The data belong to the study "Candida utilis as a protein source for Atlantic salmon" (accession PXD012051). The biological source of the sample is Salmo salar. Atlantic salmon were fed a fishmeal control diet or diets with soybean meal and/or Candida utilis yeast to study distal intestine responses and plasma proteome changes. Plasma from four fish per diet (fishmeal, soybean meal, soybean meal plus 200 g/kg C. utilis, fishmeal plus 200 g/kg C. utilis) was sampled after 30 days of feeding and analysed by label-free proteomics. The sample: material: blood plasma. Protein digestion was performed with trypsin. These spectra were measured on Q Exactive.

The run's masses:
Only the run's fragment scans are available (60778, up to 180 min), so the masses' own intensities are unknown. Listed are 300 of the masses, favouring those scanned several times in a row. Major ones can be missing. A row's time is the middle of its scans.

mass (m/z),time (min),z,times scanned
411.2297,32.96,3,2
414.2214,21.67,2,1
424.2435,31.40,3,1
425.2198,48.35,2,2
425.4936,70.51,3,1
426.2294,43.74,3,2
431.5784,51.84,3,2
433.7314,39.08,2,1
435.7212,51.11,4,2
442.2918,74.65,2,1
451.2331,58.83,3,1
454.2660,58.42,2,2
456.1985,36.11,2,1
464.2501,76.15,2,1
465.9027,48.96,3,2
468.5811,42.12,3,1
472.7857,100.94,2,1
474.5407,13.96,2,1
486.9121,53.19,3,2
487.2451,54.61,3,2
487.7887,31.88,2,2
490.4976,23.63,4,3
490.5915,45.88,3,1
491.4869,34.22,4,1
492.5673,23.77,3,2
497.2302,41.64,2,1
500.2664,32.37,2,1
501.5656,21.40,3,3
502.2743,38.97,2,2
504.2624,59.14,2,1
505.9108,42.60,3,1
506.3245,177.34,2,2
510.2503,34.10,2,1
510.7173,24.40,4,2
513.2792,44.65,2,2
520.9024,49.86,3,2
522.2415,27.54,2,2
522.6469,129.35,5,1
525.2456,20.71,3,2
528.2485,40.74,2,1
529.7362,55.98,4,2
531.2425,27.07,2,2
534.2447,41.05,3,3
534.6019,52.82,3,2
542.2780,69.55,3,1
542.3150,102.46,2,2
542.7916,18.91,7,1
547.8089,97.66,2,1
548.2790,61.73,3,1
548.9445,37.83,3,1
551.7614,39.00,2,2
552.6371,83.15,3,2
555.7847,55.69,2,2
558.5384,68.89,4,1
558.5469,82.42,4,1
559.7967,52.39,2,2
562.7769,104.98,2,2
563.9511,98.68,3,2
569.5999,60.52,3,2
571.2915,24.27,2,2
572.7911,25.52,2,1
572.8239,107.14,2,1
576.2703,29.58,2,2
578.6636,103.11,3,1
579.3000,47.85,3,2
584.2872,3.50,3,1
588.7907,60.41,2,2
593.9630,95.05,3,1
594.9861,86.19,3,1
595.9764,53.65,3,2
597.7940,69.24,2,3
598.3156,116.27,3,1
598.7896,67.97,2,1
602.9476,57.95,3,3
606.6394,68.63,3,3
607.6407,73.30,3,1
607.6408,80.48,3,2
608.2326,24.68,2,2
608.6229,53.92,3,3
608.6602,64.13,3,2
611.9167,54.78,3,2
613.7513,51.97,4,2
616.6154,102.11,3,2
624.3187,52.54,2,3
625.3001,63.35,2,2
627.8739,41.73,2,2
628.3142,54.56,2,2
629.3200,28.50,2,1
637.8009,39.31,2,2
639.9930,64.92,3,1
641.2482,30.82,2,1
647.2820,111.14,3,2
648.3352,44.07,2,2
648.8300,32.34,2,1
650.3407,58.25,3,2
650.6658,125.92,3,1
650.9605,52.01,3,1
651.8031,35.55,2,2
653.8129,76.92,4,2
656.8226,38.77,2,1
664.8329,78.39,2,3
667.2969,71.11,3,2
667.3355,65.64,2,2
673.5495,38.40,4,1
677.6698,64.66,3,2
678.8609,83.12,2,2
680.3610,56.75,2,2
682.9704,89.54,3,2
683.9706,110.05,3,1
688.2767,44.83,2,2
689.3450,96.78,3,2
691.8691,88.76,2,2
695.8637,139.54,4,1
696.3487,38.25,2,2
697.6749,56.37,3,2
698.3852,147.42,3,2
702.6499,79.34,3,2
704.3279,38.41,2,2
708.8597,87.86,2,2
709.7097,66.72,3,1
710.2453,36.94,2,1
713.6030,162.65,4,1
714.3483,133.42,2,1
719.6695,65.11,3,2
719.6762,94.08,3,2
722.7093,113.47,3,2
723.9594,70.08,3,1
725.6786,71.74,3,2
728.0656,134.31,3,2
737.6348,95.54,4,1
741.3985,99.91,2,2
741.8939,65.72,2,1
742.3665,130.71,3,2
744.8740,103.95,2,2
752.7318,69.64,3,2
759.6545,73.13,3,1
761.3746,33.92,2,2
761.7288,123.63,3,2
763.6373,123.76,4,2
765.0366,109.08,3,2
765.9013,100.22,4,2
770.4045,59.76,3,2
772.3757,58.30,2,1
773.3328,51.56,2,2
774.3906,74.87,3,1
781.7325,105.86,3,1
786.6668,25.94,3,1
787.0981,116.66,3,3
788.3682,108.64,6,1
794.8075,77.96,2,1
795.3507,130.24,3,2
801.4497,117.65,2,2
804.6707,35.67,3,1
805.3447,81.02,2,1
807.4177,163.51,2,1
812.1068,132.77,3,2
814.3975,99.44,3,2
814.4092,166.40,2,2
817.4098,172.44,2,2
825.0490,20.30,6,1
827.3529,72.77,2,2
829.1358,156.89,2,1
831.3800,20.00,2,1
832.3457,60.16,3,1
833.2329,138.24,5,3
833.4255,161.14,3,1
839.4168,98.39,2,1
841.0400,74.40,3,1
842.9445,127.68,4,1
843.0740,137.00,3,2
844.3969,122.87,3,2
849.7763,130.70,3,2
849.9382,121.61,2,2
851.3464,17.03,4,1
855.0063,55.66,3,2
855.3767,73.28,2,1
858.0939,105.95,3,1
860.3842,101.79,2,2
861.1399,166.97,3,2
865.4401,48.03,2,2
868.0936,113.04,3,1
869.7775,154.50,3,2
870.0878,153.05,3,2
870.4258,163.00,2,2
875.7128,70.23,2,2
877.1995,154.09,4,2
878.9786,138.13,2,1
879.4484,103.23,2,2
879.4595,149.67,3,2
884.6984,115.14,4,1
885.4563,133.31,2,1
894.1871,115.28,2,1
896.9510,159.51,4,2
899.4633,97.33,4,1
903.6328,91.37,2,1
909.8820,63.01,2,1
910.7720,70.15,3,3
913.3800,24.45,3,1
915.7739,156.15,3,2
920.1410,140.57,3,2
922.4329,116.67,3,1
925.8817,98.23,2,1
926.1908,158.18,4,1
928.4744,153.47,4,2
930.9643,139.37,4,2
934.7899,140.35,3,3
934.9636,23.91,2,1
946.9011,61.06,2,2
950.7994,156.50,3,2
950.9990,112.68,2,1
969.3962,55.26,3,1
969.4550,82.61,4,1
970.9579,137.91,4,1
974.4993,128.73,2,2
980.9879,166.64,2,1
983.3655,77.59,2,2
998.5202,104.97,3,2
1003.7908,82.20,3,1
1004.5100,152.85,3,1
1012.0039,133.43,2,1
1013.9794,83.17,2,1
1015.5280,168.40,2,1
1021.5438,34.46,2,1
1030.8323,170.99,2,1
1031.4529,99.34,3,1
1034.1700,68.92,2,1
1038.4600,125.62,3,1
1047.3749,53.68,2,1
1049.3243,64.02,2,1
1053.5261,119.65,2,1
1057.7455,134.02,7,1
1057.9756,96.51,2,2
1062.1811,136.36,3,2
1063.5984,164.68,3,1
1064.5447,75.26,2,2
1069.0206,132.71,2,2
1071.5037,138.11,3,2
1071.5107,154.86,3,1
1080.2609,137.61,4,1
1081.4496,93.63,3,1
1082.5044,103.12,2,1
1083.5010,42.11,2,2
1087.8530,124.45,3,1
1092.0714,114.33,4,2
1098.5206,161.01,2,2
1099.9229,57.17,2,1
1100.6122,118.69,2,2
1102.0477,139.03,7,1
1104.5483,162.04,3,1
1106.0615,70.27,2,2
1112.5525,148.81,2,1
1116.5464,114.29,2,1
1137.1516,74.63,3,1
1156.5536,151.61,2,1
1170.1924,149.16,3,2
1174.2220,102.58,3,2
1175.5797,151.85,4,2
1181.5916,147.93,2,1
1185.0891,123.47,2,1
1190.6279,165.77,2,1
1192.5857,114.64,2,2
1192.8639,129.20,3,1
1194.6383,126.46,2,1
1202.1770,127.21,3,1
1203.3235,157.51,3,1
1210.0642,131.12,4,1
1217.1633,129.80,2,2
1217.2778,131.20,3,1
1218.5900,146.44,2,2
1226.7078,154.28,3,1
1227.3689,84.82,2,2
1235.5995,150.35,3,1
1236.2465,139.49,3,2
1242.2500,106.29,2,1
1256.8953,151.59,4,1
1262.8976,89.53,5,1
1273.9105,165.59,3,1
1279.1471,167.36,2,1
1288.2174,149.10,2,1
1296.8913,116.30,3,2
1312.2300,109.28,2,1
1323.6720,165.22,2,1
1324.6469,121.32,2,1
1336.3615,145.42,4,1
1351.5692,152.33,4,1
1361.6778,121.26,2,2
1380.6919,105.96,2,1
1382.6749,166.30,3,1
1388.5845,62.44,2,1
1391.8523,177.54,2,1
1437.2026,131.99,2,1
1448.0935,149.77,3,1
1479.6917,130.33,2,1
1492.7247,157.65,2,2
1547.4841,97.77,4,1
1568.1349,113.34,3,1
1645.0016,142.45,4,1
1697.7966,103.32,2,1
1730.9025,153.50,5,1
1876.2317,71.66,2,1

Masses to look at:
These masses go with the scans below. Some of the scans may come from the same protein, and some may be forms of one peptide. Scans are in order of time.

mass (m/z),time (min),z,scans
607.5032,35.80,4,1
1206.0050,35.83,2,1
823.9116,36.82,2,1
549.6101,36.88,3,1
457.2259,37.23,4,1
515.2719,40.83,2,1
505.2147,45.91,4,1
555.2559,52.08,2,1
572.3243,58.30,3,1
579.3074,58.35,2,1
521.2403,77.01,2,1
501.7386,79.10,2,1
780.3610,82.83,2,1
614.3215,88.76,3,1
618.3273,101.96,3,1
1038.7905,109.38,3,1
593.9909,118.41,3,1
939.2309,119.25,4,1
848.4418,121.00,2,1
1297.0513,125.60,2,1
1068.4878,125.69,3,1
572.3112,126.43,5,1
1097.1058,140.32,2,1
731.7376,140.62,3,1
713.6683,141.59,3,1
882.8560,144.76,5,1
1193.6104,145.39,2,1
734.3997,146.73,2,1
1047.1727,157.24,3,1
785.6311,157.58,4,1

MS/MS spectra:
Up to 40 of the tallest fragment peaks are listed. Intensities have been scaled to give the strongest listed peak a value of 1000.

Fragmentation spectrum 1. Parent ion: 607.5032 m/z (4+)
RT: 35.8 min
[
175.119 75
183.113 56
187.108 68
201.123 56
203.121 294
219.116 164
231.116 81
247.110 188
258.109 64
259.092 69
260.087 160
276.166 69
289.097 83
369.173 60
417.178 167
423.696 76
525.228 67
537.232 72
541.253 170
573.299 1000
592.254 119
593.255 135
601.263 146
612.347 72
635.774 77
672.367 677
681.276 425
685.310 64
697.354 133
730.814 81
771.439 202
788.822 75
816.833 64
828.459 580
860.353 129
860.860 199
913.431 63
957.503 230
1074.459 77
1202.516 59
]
Assignment: M(ox)VSTLC(cam)SGDVC(cam)QC(cam)SERPC(cam)HK, high
Fragment ions:
681.276 → y10++
860.860 → y14++ isotope
247.110 → b2
541.253 → y4
417.178 → b4-H2O
219.116 → a2
260.087 → SGD internal
601.263 → y9++
697.354 → y5
860.353 → y14++
592.254 → y9-H2O++
730.814 → y11++
537.232 → y8++
816.833 → y13++
913.431 → y7
183.113 → b2-CH4SO

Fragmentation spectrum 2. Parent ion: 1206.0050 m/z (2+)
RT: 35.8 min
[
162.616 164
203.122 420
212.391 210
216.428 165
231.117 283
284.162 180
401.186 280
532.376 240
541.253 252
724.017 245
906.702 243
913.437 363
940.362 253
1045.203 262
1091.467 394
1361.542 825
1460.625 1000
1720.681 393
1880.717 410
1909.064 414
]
Relative to scan 1, this peptide measures about 15.99 Da lighter. The peaks in common include that scan's y4 and y7. Moved by the same mass: that scan's b2 to 231.117.
Assignment: MVSTLC(cam)SGDVC(cam)QC(cam)SERPC(cam)HK, fairly high
Fragment ions:
1460.625 → y11
1361.542 → y10
203.122 → a2
913.437 → y7
231.117 → b2
401.186 → b4-H2O
940.362 → y15++
541.253 → y4

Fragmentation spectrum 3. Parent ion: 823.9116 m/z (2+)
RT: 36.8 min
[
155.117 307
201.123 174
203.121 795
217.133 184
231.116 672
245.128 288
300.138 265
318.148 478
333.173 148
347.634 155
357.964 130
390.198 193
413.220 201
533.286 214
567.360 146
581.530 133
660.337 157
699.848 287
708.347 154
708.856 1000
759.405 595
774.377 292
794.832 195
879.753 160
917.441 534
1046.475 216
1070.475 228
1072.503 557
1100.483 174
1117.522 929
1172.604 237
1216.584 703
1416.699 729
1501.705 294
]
Assignment: VMSLVAERENAGGGEK, high
Fragment ions:
708.856 → y14++
1117.522 → y11
203.121 → a2
1416.699 → y14
1216.584 → y12
231.116 → b2
917.441 → y9
318.148 → b3
774.377 → y15++
699.848 → y14-H2O++
300.138 → b3-H2O
1046.475 → y10
413.220 → b4-H2O
390.198 → y4
201.123 → SL internal
333.173 → y3

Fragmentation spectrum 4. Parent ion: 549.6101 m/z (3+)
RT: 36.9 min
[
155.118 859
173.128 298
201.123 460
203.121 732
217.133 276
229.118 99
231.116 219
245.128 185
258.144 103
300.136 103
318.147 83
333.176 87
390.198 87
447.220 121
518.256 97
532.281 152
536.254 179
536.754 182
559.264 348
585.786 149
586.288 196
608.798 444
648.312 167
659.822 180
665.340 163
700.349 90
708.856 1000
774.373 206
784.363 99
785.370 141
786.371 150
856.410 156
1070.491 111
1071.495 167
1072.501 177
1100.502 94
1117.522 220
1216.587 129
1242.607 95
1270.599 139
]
Same neutral mass as scan 3, in a different charge state and at about the same time. The peaks in common include that scan's b2, b3, y3, y4, y11, y12, y14++ and y15++.
Assignment: VMSLVAERENAGGGEK, high
Fragment ions:
708.856 → y14++
203.121 → a2
201.123 → SL internal
608.798 → y12++
559.264 → y11++
173.128 → SL-CO internal
1117.522 → y11
231.116 → b2
774.373 → y15++
665.340 → y13++
1216.587 → y12
447.220 → y5
300.136 → b3-H2O
258.144 → y2-H2O
518.256 → y6
1100.502 → y11-NH3
700.349 → y14-NH3++
390.198 → y4
333.176 → y3
318.147 → b3

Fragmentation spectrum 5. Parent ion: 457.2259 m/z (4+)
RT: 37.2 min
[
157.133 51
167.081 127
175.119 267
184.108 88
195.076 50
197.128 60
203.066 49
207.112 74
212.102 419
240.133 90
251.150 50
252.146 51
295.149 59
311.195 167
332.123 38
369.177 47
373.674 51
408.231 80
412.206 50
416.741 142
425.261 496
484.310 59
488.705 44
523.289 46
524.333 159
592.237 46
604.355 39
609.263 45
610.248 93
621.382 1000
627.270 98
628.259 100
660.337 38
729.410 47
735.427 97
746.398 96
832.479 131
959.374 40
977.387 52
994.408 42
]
Assignment: QKEDGSFSDPNPVIHR, fairly high
Fragment ions:
621.382 → y5
425.261 → y3
212.102 → PN internal
175.119 → y1
311.195 → y5++
524.333 → y4
416.741 → y7++
832.479 → y7
628.259 → b6-NH3
627.270 → b6-H2O
735.427 → y6
240.133 → b2-NH3
184.108 → PN-CO internal
408.231 → y3-NH3
197.128 → PV internal
295.149 → y2-NH3
977.387 → b9-NH3
251.150 → IH internal
203.066 → SD internal
369.177 → b3-NH3
488.705 → b9-H2O++
994.408 → b9
604.355 → y5-NH3

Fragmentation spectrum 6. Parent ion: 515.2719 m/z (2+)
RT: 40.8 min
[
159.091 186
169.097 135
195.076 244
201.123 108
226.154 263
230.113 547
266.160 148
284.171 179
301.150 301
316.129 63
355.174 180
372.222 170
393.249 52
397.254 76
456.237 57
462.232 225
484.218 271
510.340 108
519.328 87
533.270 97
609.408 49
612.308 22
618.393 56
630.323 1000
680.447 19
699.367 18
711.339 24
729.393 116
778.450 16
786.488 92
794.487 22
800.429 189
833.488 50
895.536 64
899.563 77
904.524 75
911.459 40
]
Assignment: TQAVPAWEK, high
Fragment ions:
630.323 → y5
230.113 → b2
301.150 → b3
484.218 → PAWE internal
462.232 → y3
800.429 → y7
159.091 → imm W
355.174 → PAW internal
169.097 → PA internal
729.393 → y6
533.270 → y4
316.129 → WE internal
456.237 → y8-NH3++
911.459 → y8-NH3
612.308 → y5-H2O

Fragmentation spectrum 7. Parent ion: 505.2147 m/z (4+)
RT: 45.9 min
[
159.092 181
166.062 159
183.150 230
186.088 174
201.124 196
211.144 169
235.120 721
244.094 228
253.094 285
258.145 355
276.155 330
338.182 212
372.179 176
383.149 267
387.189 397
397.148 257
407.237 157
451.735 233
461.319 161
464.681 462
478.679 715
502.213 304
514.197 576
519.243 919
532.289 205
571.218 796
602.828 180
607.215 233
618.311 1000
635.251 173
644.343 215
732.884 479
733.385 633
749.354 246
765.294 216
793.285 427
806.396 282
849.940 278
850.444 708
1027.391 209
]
Assignment: DHC(cam)HGWYANAGMVNEEK, high
Fragment ions:
618.311 → y5
519.243 → y4
571.218 → b9++
478.679 → b7++
514.197 → b8++
793.285 → b6
387.189 → y3-H2O
258.145 → y2-H2O
276.155 → y2
502.213 → y4-NH3
253.094 → b2
397.148 → b6++
749.354 → y6
607.215 → b5
244.094 → NE internal
765.294 → a6
1027.391 → b8
159.092 → imm W
186.088 → AN internal
635.251 → b11++

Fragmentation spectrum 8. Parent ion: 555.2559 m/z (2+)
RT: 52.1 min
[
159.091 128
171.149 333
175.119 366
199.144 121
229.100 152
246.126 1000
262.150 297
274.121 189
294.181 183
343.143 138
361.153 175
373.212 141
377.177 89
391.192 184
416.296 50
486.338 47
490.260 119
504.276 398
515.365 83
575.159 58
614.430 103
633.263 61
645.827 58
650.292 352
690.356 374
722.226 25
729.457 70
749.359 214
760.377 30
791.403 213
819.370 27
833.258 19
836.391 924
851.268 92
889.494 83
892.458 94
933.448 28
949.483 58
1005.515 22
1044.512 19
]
Assignment: C(cam)LSVC(cam)LSDR, high
Fragment ions:
246.126 → a2
836.391 → y7
175.119 → y1
650.292 → y5
749.359 → y6
274.121 → b2
361.153 → b3
343.143 → b3-H2O
490.260 → y4
377.177 → y3
633.263 → y5-NH3
949.483 → y8
819.370 → y7-NH3

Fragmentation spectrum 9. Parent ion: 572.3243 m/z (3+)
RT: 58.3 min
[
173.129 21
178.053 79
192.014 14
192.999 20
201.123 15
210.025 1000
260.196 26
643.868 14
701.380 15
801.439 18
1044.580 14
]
Assignment: LSLDNKGEKVEIELK, fairly high
Fragment ions:
260.196 → y2
173.129 → a2
801.439 → y14++
201.123 → b2
701.380 → y12++
643.868 → y11++
1044.580 → y9

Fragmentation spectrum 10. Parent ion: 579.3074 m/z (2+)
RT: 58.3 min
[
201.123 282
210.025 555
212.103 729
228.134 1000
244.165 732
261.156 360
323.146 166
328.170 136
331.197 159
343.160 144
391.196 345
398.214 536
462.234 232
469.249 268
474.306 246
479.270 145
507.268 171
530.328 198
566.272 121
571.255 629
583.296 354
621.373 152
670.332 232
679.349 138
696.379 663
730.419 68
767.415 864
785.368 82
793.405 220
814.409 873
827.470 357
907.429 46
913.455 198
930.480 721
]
Assignment: (carb)-AIYALNAHNK, fairly high
Fragment ions:
228.134 → b2
767.415 → y7
930.480 → y8
696.379 → y6
398.214 → y3
261.156 → y2
583.296 → y5
391.196 → b3
469.249 → y4
462.234 → b4
913.455 → y8-NH3
323.146 → NAH internal
679.349 → y6-NH3
566.272 → y5-NH3

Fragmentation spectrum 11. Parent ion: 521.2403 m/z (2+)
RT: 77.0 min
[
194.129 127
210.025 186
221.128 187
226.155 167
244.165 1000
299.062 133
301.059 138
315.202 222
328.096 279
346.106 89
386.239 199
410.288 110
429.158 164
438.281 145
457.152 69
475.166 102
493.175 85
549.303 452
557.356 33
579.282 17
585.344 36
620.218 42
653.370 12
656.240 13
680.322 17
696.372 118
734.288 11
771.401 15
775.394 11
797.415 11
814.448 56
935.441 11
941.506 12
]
Assignment: C(pyrocam)TTFYAAPK, medium
Fragment ions:
244.165 → y2
549.303 → y5
328.096 → b3-H2O
315.202 → y3
386.239 → y4
226.155 → y2-H2O
696.372 → y6
475.166 → b4-H2O
346.106 → b3
493.175 → b4
656.240 → b5
797.415 → y7

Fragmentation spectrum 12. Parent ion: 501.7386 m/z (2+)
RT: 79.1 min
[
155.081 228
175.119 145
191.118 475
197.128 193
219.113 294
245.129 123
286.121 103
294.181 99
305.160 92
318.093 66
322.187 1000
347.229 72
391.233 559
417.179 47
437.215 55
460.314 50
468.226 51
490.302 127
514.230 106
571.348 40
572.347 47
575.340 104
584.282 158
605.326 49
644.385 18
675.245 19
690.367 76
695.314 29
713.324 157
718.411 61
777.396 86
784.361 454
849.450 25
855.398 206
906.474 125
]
Assignment: FAAEFDFR, high
Fragment ions:
322.187 → y2
191.118 → a2
784.361 → y6
219.113 → b2
855.398 → y7
584.282 → y4
713.324 → y5
175.119 → y1
305.160 → y2-NH3
437.215 → y3
695.314 → y5-H2O

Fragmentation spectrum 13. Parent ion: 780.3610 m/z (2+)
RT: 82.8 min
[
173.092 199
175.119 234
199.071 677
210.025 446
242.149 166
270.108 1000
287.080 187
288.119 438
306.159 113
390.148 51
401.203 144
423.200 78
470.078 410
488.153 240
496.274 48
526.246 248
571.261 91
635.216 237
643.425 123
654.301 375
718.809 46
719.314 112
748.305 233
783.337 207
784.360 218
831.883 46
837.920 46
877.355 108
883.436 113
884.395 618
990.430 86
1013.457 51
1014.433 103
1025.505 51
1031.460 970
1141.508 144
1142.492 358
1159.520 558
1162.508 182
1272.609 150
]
Assignment: DTALQFTEQGYMR, high
Fragment ions:
270.108 → b3-H2O
1031.460 → y8
199.071 → b2-H2O
884.395 → y7
1159.520 → y9
288.119 → b3
654.301 → y5
1142.492 → y9-NH3
526.246 → y4
175.119 → y1
783.337 → y6
173.092 → TA internal
242.149 → LQ internal
1272.609 → y10
401.203 → b4
1141.508 → y9-H2O
306.159 → y2
1014.433 → y8-NH3
571.261 → y9-H2O++
1013.457 → y8-H2O

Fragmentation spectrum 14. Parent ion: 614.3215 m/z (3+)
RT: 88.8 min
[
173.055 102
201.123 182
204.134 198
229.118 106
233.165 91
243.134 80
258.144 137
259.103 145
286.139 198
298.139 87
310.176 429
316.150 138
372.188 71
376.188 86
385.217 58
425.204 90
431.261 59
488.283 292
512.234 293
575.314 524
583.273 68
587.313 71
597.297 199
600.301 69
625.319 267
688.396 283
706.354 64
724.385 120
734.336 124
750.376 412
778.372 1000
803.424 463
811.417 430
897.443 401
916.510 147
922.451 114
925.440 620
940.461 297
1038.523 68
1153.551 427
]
Assignment: no confident match

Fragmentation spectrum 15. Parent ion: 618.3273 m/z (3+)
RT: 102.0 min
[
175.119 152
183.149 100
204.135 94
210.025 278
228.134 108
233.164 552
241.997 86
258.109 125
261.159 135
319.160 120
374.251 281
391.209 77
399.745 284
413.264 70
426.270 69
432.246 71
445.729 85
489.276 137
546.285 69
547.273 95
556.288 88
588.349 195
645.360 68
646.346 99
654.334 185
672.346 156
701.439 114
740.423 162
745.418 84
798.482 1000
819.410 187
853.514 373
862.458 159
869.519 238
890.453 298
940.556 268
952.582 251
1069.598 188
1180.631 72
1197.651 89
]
Assignment: RSFPPSFAFAVVDIN(deam)GK, high
Fragment ions:
890.453 → b8
819.410 → b7
654.334 → b6-H2O
862.458 → a8
672.346 → b6
319.160 → y3
646.346 → y6
547.273 → y5
204.135 → y2
445.729 → b8++
745.418 → y7
391.209 → b3
432.246 → y4

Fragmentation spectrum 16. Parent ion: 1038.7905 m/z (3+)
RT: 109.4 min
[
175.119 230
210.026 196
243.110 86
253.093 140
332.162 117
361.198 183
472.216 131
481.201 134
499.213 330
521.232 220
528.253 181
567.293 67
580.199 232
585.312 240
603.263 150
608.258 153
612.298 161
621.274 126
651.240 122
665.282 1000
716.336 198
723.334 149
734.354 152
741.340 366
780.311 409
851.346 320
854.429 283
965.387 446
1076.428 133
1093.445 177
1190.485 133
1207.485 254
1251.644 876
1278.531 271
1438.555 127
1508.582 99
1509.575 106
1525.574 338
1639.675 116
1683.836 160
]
Assignment: MGTSMLLPTAGGDLEISC(cam)ANQNADGSC(cam)WR as its M+2 isotope, high
Fragment ions:
665.282 → y5
965.387 → y8
780.311 → y6
1525.574 → y13
499.213 → PTAGGD internal
851.346 → y7
1278.531 → y11
1207.485 → y10
175.119 → y1
521.232 → y3
716.336 → b7-H2O
361.198 → y2
1093.445 → y9
608.258 → y4
734.354 → b7
603.263 → b6-H2O
1076.428 → y9-NH3
1438.555 → y12
621.274 → b6
332.162 → SML internal
1509.575 → y13-NH3 isotope
1508.582 → y13-NH3
243.110 → NQ internal

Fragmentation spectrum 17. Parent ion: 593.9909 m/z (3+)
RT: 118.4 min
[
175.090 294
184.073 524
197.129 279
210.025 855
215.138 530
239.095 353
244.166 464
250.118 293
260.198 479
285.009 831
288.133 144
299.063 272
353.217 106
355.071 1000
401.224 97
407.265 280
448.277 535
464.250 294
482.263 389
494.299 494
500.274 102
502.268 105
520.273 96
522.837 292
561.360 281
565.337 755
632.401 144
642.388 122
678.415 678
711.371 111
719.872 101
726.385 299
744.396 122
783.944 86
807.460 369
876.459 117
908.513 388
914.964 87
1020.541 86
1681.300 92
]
Assignment: ELKELMQTELASFLK, high
Fragment ions:
565.337 → y5
678.415 → y6
215.138 → a2
494.299 → y4
260.198 → y2
482.263 → b4-H2O
908.513 → y8
807.460 → y7
726.385 → b6-H2O
407.265 → y3
744.396 → b6
353.217 → b3-H2O
502.268 → KELM internal
500.274 → b4

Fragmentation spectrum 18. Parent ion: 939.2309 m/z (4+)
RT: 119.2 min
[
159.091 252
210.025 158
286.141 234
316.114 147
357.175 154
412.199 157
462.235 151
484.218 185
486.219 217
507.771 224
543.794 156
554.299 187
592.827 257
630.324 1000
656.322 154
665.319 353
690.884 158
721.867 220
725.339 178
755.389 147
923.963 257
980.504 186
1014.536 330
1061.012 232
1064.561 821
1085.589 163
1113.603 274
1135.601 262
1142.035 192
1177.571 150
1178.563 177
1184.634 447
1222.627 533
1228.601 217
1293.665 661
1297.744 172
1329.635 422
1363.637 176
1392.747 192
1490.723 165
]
Assignment: VEGLQRPYAVAITAYC(cam)LSVC(cam)LSDRTQAVPAWEK as its M+2 isotope, fairly high
Fragment ions:
630.324 → y5
1184.634 → b11
1014.536 → b9
1113.603 → b10
592.827 → b11++
923.963 → y16++
159.091 → imm W
286.141 → b3
507.771 → b9++
1142.035 → y19++
980.504 → y17++
484.218 → PAWE internal
1297.744 → b12
690.884 → b13-H2O++
462.235 → y3
1177.571 → y20++

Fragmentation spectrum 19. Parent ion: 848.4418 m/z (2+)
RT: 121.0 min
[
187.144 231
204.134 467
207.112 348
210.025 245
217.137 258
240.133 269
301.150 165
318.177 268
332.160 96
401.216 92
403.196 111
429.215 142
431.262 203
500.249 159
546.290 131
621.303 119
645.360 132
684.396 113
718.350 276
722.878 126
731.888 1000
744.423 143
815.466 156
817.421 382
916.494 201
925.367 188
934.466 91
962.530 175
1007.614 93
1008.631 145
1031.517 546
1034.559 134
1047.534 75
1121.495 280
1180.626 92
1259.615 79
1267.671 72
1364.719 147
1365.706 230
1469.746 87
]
Assignment: SFPPSFAFAVVDINGK, high
Fragment ions:
204.134 → y2
207.112 → a2
318.177 → y3
431.262 → y4
962.530 → y9
301.150 → y3-NH3
500.249 → PPSFA internal
815.466 → y8
1364.719 → y13
744.423 → y7
429.215 → b4
645.360 → y6
546.290 → y5
722.878 → y14-NH3++
621.303 → PSFAFA internal
403.196 → PSFA internal
332.160 → b3
401.216 → a4
1180.626 → y11
1267.671 → y12

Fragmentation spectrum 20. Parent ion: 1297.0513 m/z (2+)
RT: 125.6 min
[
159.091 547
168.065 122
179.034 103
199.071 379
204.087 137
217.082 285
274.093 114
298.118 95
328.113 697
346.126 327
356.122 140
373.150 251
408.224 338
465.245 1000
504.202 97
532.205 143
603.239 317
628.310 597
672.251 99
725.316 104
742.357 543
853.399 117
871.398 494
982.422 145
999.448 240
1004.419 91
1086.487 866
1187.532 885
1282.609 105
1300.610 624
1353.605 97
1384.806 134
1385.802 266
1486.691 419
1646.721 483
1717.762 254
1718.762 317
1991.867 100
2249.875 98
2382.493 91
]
Assignment: DTEWADSAAC(cam)WLTSQENYGGGFK, high
Fragment ions:
465.245 → y5
1187.532 → y11
1086.487 → y10
328.113 → b3-H2O
1300.610 → y12
628.310 → y6
159.091 → imm W
742.357 → y7
871.398 → y8
1646.721 → y14
1486.691 → y13
199.071 → b2-H2O
408.224 → y4
346.126 → b3
1718.762 → y15 isotope
603.239 → b5
217.082 → b2
1717.762 → y15
373.150 → WAD internal
999.448 → y9
982.422 → y9-NH3
532.205 → b4
1282.609 → y12-H2O
725.316 → y7-NH3

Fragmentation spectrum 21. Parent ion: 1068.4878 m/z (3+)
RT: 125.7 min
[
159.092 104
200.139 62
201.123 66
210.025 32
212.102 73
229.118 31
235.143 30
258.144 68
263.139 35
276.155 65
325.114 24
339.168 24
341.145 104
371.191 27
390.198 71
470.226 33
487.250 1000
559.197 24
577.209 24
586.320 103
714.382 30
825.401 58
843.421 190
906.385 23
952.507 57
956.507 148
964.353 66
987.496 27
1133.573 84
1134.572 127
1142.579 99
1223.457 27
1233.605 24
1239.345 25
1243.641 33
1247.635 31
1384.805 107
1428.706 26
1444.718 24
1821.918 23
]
Assignment: DGSTTDSN(deam)GQM(ox)QYLLESNTWIEQVPNEK as its M+2 isotope, low; else DGSTTDSNGQM(ox)QYLLESNTWIEQVPNEK as its M+3 isotope, low
The 1 Da shift has two readings: isotope or deamidation.
Fragment ions (best match):
487.250 → y4
843.421 → y7
956.507 → y8
159.092 → imm W
341.145 → PNE internal
586.320 → y5
1142.579 → y9
212.102 → PN internal
390.198 → y3
258.144 → y2-H2O
964.353 → b10
276.155 → y2
825.401 → y7-H2O
470.226 → y4-NH3
1243.641 → y10
714.382 → y6
371.191 → IEQ internal
559.197 → b6-H2O
577.209 → b6
1444.718 → y12

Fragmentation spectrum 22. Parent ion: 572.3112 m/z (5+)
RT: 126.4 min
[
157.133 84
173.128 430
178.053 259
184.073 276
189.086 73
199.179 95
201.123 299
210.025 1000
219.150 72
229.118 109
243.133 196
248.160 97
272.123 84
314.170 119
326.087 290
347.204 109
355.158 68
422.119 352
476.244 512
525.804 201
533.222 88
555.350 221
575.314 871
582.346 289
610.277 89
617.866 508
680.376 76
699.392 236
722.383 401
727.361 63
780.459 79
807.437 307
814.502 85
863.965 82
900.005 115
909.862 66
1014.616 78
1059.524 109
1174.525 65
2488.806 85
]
Assignment: STQDTIVALEALSEYALNRPQPPITK as its M+2 isotope, fairly high
Fragment ions:
617.866 → y11++
807.437 → y14++
582.346 → y10++
699.392 → y12++
555.350 → y5
525.804 → y9++
314.170 → ALE internal
248.160 → y2
533.222 → b5
863.965 → y15++
780.459 → y7
189.086 → b2
727.361 → b7-H2O

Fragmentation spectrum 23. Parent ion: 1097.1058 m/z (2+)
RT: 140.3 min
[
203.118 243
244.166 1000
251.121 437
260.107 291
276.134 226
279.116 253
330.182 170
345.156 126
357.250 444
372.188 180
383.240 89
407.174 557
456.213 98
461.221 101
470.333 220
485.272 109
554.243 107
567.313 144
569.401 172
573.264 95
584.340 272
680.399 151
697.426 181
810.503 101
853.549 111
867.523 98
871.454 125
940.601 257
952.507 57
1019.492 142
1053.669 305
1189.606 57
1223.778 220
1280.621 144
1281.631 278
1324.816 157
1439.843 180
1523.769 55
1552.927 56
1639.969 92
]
Assignment: FMQFSLDTGILSGNIVILPK, high
Fragment ions:
244.166 → y2
407.174 → b3
357.250 → y3
251.121 → a2
1053.669 → y10
260.107 → MQ internal
279.116 → b2
276.134 → QF internal
470.333 → y4
1223.778 → y12
1439.843 → y14
372.188 → LSGN internal
569.401 → y5
1324.816 → y13
853.549 → y8
554.243 → b4
1639.969 → y16
1552.927 → y15

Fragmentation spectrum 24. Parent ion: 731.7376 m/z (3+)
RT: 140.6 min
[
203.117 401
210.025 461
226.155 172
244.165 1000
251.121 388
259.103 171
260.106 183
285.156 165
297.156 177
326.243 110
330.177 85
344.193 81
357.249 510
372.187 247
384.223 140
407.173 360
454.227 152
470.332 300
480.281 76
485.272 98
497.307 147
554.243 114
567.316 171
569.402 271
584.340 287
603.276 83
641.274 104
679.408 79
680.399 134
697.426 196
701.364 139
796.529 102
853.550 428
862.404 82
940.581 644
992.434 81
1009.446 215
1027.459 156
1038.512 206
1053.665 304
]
The same neutral mass as scan 23, at another charge and at about the same time. Shared peaks include that scan's b3, b4, y2, y3, y4, y5, y8 and y10.
Assignment: FMQFSLDTGILSGNIVILPK, high
Fragment ions:
244.165 → y2
940.581 → y9
357.249 → y3
853.550 → y8
251.121 → a2
407.173 → b3
1053.665 → y10
470.332 → y4
569.402 → y5
372.187 → LSGN internal
1009.446 → b9-H2O
260.106 → MQ internal
226.155 → y2-H2O
259.103 → SGN internal
285.156 → GNI internal
1027.459 → b9
384.223 → GNIV internal
554.243 → b4
326.243 → IVI internal
641.274 → b5
796.529 → y7

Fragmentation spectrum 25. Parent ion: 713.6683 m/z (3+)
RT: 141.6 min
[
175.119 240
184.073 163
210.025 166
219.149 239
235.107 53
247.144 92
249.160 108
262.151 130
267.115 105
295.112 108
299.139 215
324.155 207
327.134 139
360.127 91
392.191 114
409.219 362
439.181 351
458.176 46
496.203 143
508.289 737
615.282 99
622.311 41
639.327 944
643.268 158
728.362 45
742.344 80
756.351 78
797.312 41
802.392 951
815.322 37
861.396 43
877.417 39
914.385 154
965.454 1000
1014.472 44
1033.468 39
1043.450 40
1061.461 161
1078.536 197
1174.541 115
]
Assignment: VFN(deam)GPPEDGFIYYMVFSR, medium
Fragment ions:
965.454 → y7
802.392 → y6
639.327 → y5
508.289 → y4
409.219 → y3
439.181 → PPED internal
175.119 → y1
219.149 → a2
299.139 → YY-CO internal
324.155 → PPE internal
1078.536 → y8
1061.461 → b10
643.268 → PPEDGF internal
914.385 → b9
496.203 → PPEDG internal
327.134 → YY internal
262.151 → y2
1174.541 → b11
392.191 → y3-NH3
295.112 → YM internal
267.115 → YM-CO internal
247.144 → b2
742.344 → b7
235.107 → FS internal
458.176 → YYM internal
1043.450 → b10-H2O
1033.468 → a10

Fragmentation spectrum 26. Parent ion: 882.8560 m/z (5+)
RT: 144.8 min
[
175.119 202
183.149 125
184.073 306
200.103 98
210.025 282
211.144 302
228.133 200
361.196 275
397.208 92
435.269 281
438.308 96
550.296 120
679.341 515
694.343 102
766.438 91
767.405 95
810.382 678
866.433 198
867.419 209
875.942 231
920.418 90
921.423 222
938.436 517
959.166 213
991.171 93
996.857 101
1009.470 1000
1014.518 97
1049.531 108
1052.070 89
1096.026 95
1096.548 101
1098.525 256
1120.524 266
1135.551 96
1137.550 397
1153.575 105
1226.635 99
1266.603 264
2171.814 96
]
Assignment: not identified

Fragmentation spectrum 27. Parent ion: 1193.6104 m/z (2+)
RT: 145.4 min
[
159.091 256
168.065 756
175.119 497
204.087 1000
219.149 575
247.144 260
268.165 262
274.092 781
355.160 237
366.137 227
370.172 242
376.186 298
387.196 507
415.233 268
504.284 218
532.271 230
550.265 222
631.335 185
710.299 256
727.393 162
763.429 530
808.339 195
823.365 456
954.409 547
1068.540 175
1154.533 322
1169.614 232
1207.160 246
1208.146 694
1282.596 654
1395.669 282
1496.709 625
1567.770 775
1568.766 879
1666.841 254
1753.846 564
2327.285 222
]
Assignment: VFLDGVSVATLQSLMLC(cam)YPDR as its M+2 isotope, high
Fragment ions:
1568.766 → y13 isotope
1567.770 → y13
1282.596 → y10
1496.709 → y12
219.149 → a2
1753.846 → y15
954.409 → y7
387.196 → y3
175.119 → y1
823.365 → y6
1154.533 → y9
376.186 → FLD internal
1395.669 → y11
247.144 → b2
710.299 → y5
1666.841 → y14
370.172 → y3-NH3
532.271 → b5
550.265 → y4
631.335 → b6

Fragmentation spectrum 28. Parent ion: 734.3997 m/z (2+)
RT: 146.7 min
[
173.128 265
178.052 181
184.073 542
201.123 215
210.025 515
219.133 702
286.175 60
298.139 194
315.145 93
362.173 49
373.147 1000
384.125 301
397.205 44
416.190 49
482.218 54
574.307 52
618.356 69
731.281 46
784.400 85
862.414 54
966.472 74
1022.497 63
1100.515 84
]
Assignment: no peptide assigned

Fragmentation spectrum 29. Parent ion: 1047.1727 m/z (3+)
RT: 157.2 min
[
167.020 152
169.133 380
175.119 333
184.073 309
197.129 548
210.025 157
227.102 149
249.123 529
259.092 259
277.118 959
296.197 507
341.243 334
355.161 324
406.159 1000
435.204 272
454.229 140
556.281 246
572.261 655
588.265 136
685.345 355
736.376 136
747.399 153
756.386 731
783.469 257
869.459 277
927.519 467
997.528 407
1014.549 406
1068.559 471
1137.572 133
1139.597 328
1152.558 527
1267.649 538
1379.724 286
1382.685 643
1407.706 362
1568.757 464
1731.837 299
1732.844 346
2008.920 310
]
Assignment: FEEMSIVPVVYNYWDQAAQIALHMER, high
Fragment ions:
406.159 → b3
277.118 → b2
756.386 → y6
572.261 → y4
1382.685 → y12
197.129 → VP internal
1267.649 → y11
249.123 → a2
1152.558 → y19++
296.197 → VPV internal
1068.559 → y9
1568.757 → y13
997.528 → y8
169.133 → VP-CO internal
685.345 → y5
1732.844 → y14 isotope
175.119 → y1
1139.597 → y10
2008.920 → y16
1731.837 → y14
869.459 → y7
435.204 → y3
259.092 → EE internal

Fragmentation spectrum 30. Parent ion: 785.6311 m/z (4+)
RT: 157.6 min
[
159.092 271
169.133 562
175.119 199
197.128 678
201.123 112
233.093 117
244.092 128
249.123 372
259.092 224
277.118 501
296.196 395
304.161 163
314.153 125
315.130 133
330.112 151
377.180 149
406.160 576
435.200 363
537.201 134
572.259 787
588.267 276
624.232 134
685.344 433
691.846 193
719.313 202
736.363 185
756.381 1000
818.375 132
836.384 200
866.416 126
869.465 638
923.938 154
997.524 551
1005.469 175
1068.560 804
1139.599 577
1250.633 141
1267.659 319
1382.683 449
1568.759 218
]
The same neutral mass as scan 29, in a different charge state and at about the same time. Recurring here: that scan's y6, y7, y8, y9, y10, y11, y12 and y13.
Assignment: FEEMSIVPVVYNYWDQAAQIALHMER, high
Fragment ions:
756.381 → y6
1068.560 → y9
572.259 → y4
197.128 → VP internal
869.465 → y7
1139.599 → y10
406.160 → b3
169.133 → VP-CO internal
997.524 → y8
277.118 → b2
1382.683 → y12
685.344 → y5
296.196 → VPV internal
249.123 → a2
435.200 → y3
1267.659 → y11
159.092 → imm W
259.092 → EE internal
1568.759 → y13
719.313 → b6-H2O
836.384 → b7
175.119 → y1
691.846 → y12++
736.363 → y18+++
304.161 → y2
377.180 → VYN internal
1250.633 → y11-NH3
624.232 → b5
537.201 → b4
315.130 → DQA internal
818.375 → b7-H2O
244.092 → DQ internal
866.416 → y14++
201.123 → SI internal

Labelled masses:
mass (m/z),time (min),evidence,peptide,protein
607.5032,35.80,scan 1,M(ox)VSTLC(cam)SGDVC(cam)QC(cam)SERPC(cam)HK,Complement C4 (A0ABM3EVL7)
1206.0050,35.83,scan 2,MVSTLC(cam)SGDVC(cam)QC(cam)SERPC(cam)HK,Complement C4 (A0ABM3EVL7)
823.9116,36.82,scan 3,VMSLVAERENAGGGEK,Complement C4 (A0ABM3EVL7)
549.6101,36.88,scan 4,VMSLVAERENAGGGEK,Complement C4 (A0ABM3EVL7)
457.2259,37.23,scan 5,QKEDGSFSDPNPVIHR,Complement C4 (A0ABM3EVL7)
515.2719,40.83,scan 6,TQAVPAWEK,Complement C4 (A0ABM3EVL7)
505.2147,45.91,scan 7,DHC(cam)HGWYANAGMVNEEK,Complement C4 (A0ABM3EVL7)
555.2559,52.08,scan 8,C(cam)LSVC(cam)LSDR,Complement C4 (A0ABM3EVL7)
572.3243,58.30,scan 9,LSLDNKGEKVEIELK,Complement C4 (A0ABM3EVL7)
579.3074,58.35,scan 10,(carb)-AIYALNAHNK,Complement C4 (A0ABM3EVL7)
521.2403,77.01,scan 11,C(pyrocam)TTFYAAPK (uncertain),"Complement C4 (A0ABM3EVL7), if the peptide is right"
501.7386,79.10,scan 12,FAAEFDFR,pros1
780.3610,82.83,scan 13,DTALQFTEQGYMR,Complement C4 (A0ABM3EVL7)
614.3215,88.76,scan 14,unassigned,-
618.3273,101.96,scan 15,RSFPPSFAFAVVDIN(deam)GK,Complement C4 (A0ABM3EVL7)
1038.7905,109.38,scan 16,MGTSMLLPTAGGDLEISC(cam)ANQNADGSC(cam)WR as its M+2 isotope,Lipocalin (A0A1S3QB59)
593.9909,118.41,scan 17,ELKELMQTELASFLK,s100
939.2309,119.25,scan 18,VEGLQRPYAVAITAYC(cam)LSVC(cam)LSDRTQAVPAWEK as its M+2 isotope,Complement C4 (A0ABM3EVL7)
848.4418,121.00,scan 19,SFPPSFAFAVVDINGK,Complement C4 (A0ABM3EVL7)
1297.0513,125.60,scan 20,DTEWADSAAC(cam)WLTSQENYGGGFK,Complement C4 (A0ABM3EVL7)
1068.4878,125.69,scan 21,DGSTTDSN(deam)GQM(ox)QYLLESNTWIEQVPNEK as its M+2 isotope (uncertain),Complement C4 (A0ABM3EVL7)
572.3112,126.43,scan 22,STQDTIVALEALSEYALNRPQPPITK as its M+2 isotope,Complement C4 (A0ABM3EVL7)
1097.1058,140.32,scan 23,FMQFSLDTGILSGNIVILPK,Lipocalin (A0A1S3QB59)
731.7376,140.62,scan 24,FMQFSLDTGILSGNIVILPK,Lipocalin (A0A1S3QB59)
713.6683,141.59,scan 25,VFN(deam)GPPEDGFIYYMVFSR (uncertain),"Complement C4 (A0ABM3EVL7), if the peptide is right"
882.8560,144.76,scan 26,unassigned,-
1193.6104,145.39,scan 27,VFLDGVSVATLQSLMLC(cam)YPDR as its M+2 isotope,pros1
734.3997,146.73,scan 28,unassigned,-
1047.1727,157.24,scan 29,FEEMSIVPVVYNYWDQAAQIALHMER,Complement C4 (A0ABM3EVL7)
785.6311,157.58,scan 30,FEEMSIVPVVYNYWDQAAQIALHMER,Complement C4 (A0ABM3EVL7)

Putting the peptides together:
- Scans 1, 2, 3, 4, 5, 6, 7, 8, 9, 10, 13, 15, 18, 19, 20, 21, 22, 29 and 30: 16 peptides of Complement C4 (LOC106573398, A0ABM3EVL7). These scans cover residues 589-598, 761-777, 831-856, 1032-1044, 1074-1089, 1112-1127, 1181-1213, 1223-1239, 1266-1314, 1330-1344, 1559-1578 and 1669-1696 of its 1724 residues. Scans 11 and 25 may belong here too.
- Scans 12 and 27: 2 peptides of Vitamin K-dependent protein S (pros1, A0ABM3D9X1). These scans cover residues 326-333 and 548-568 of its 685 residues.
- Scans 16, 23 and 24: 2 peptides of Lipocalin (LOC106590529, A0A1S3QB59). These scans cover residues 56-84 and 155-174 of its 181 residues.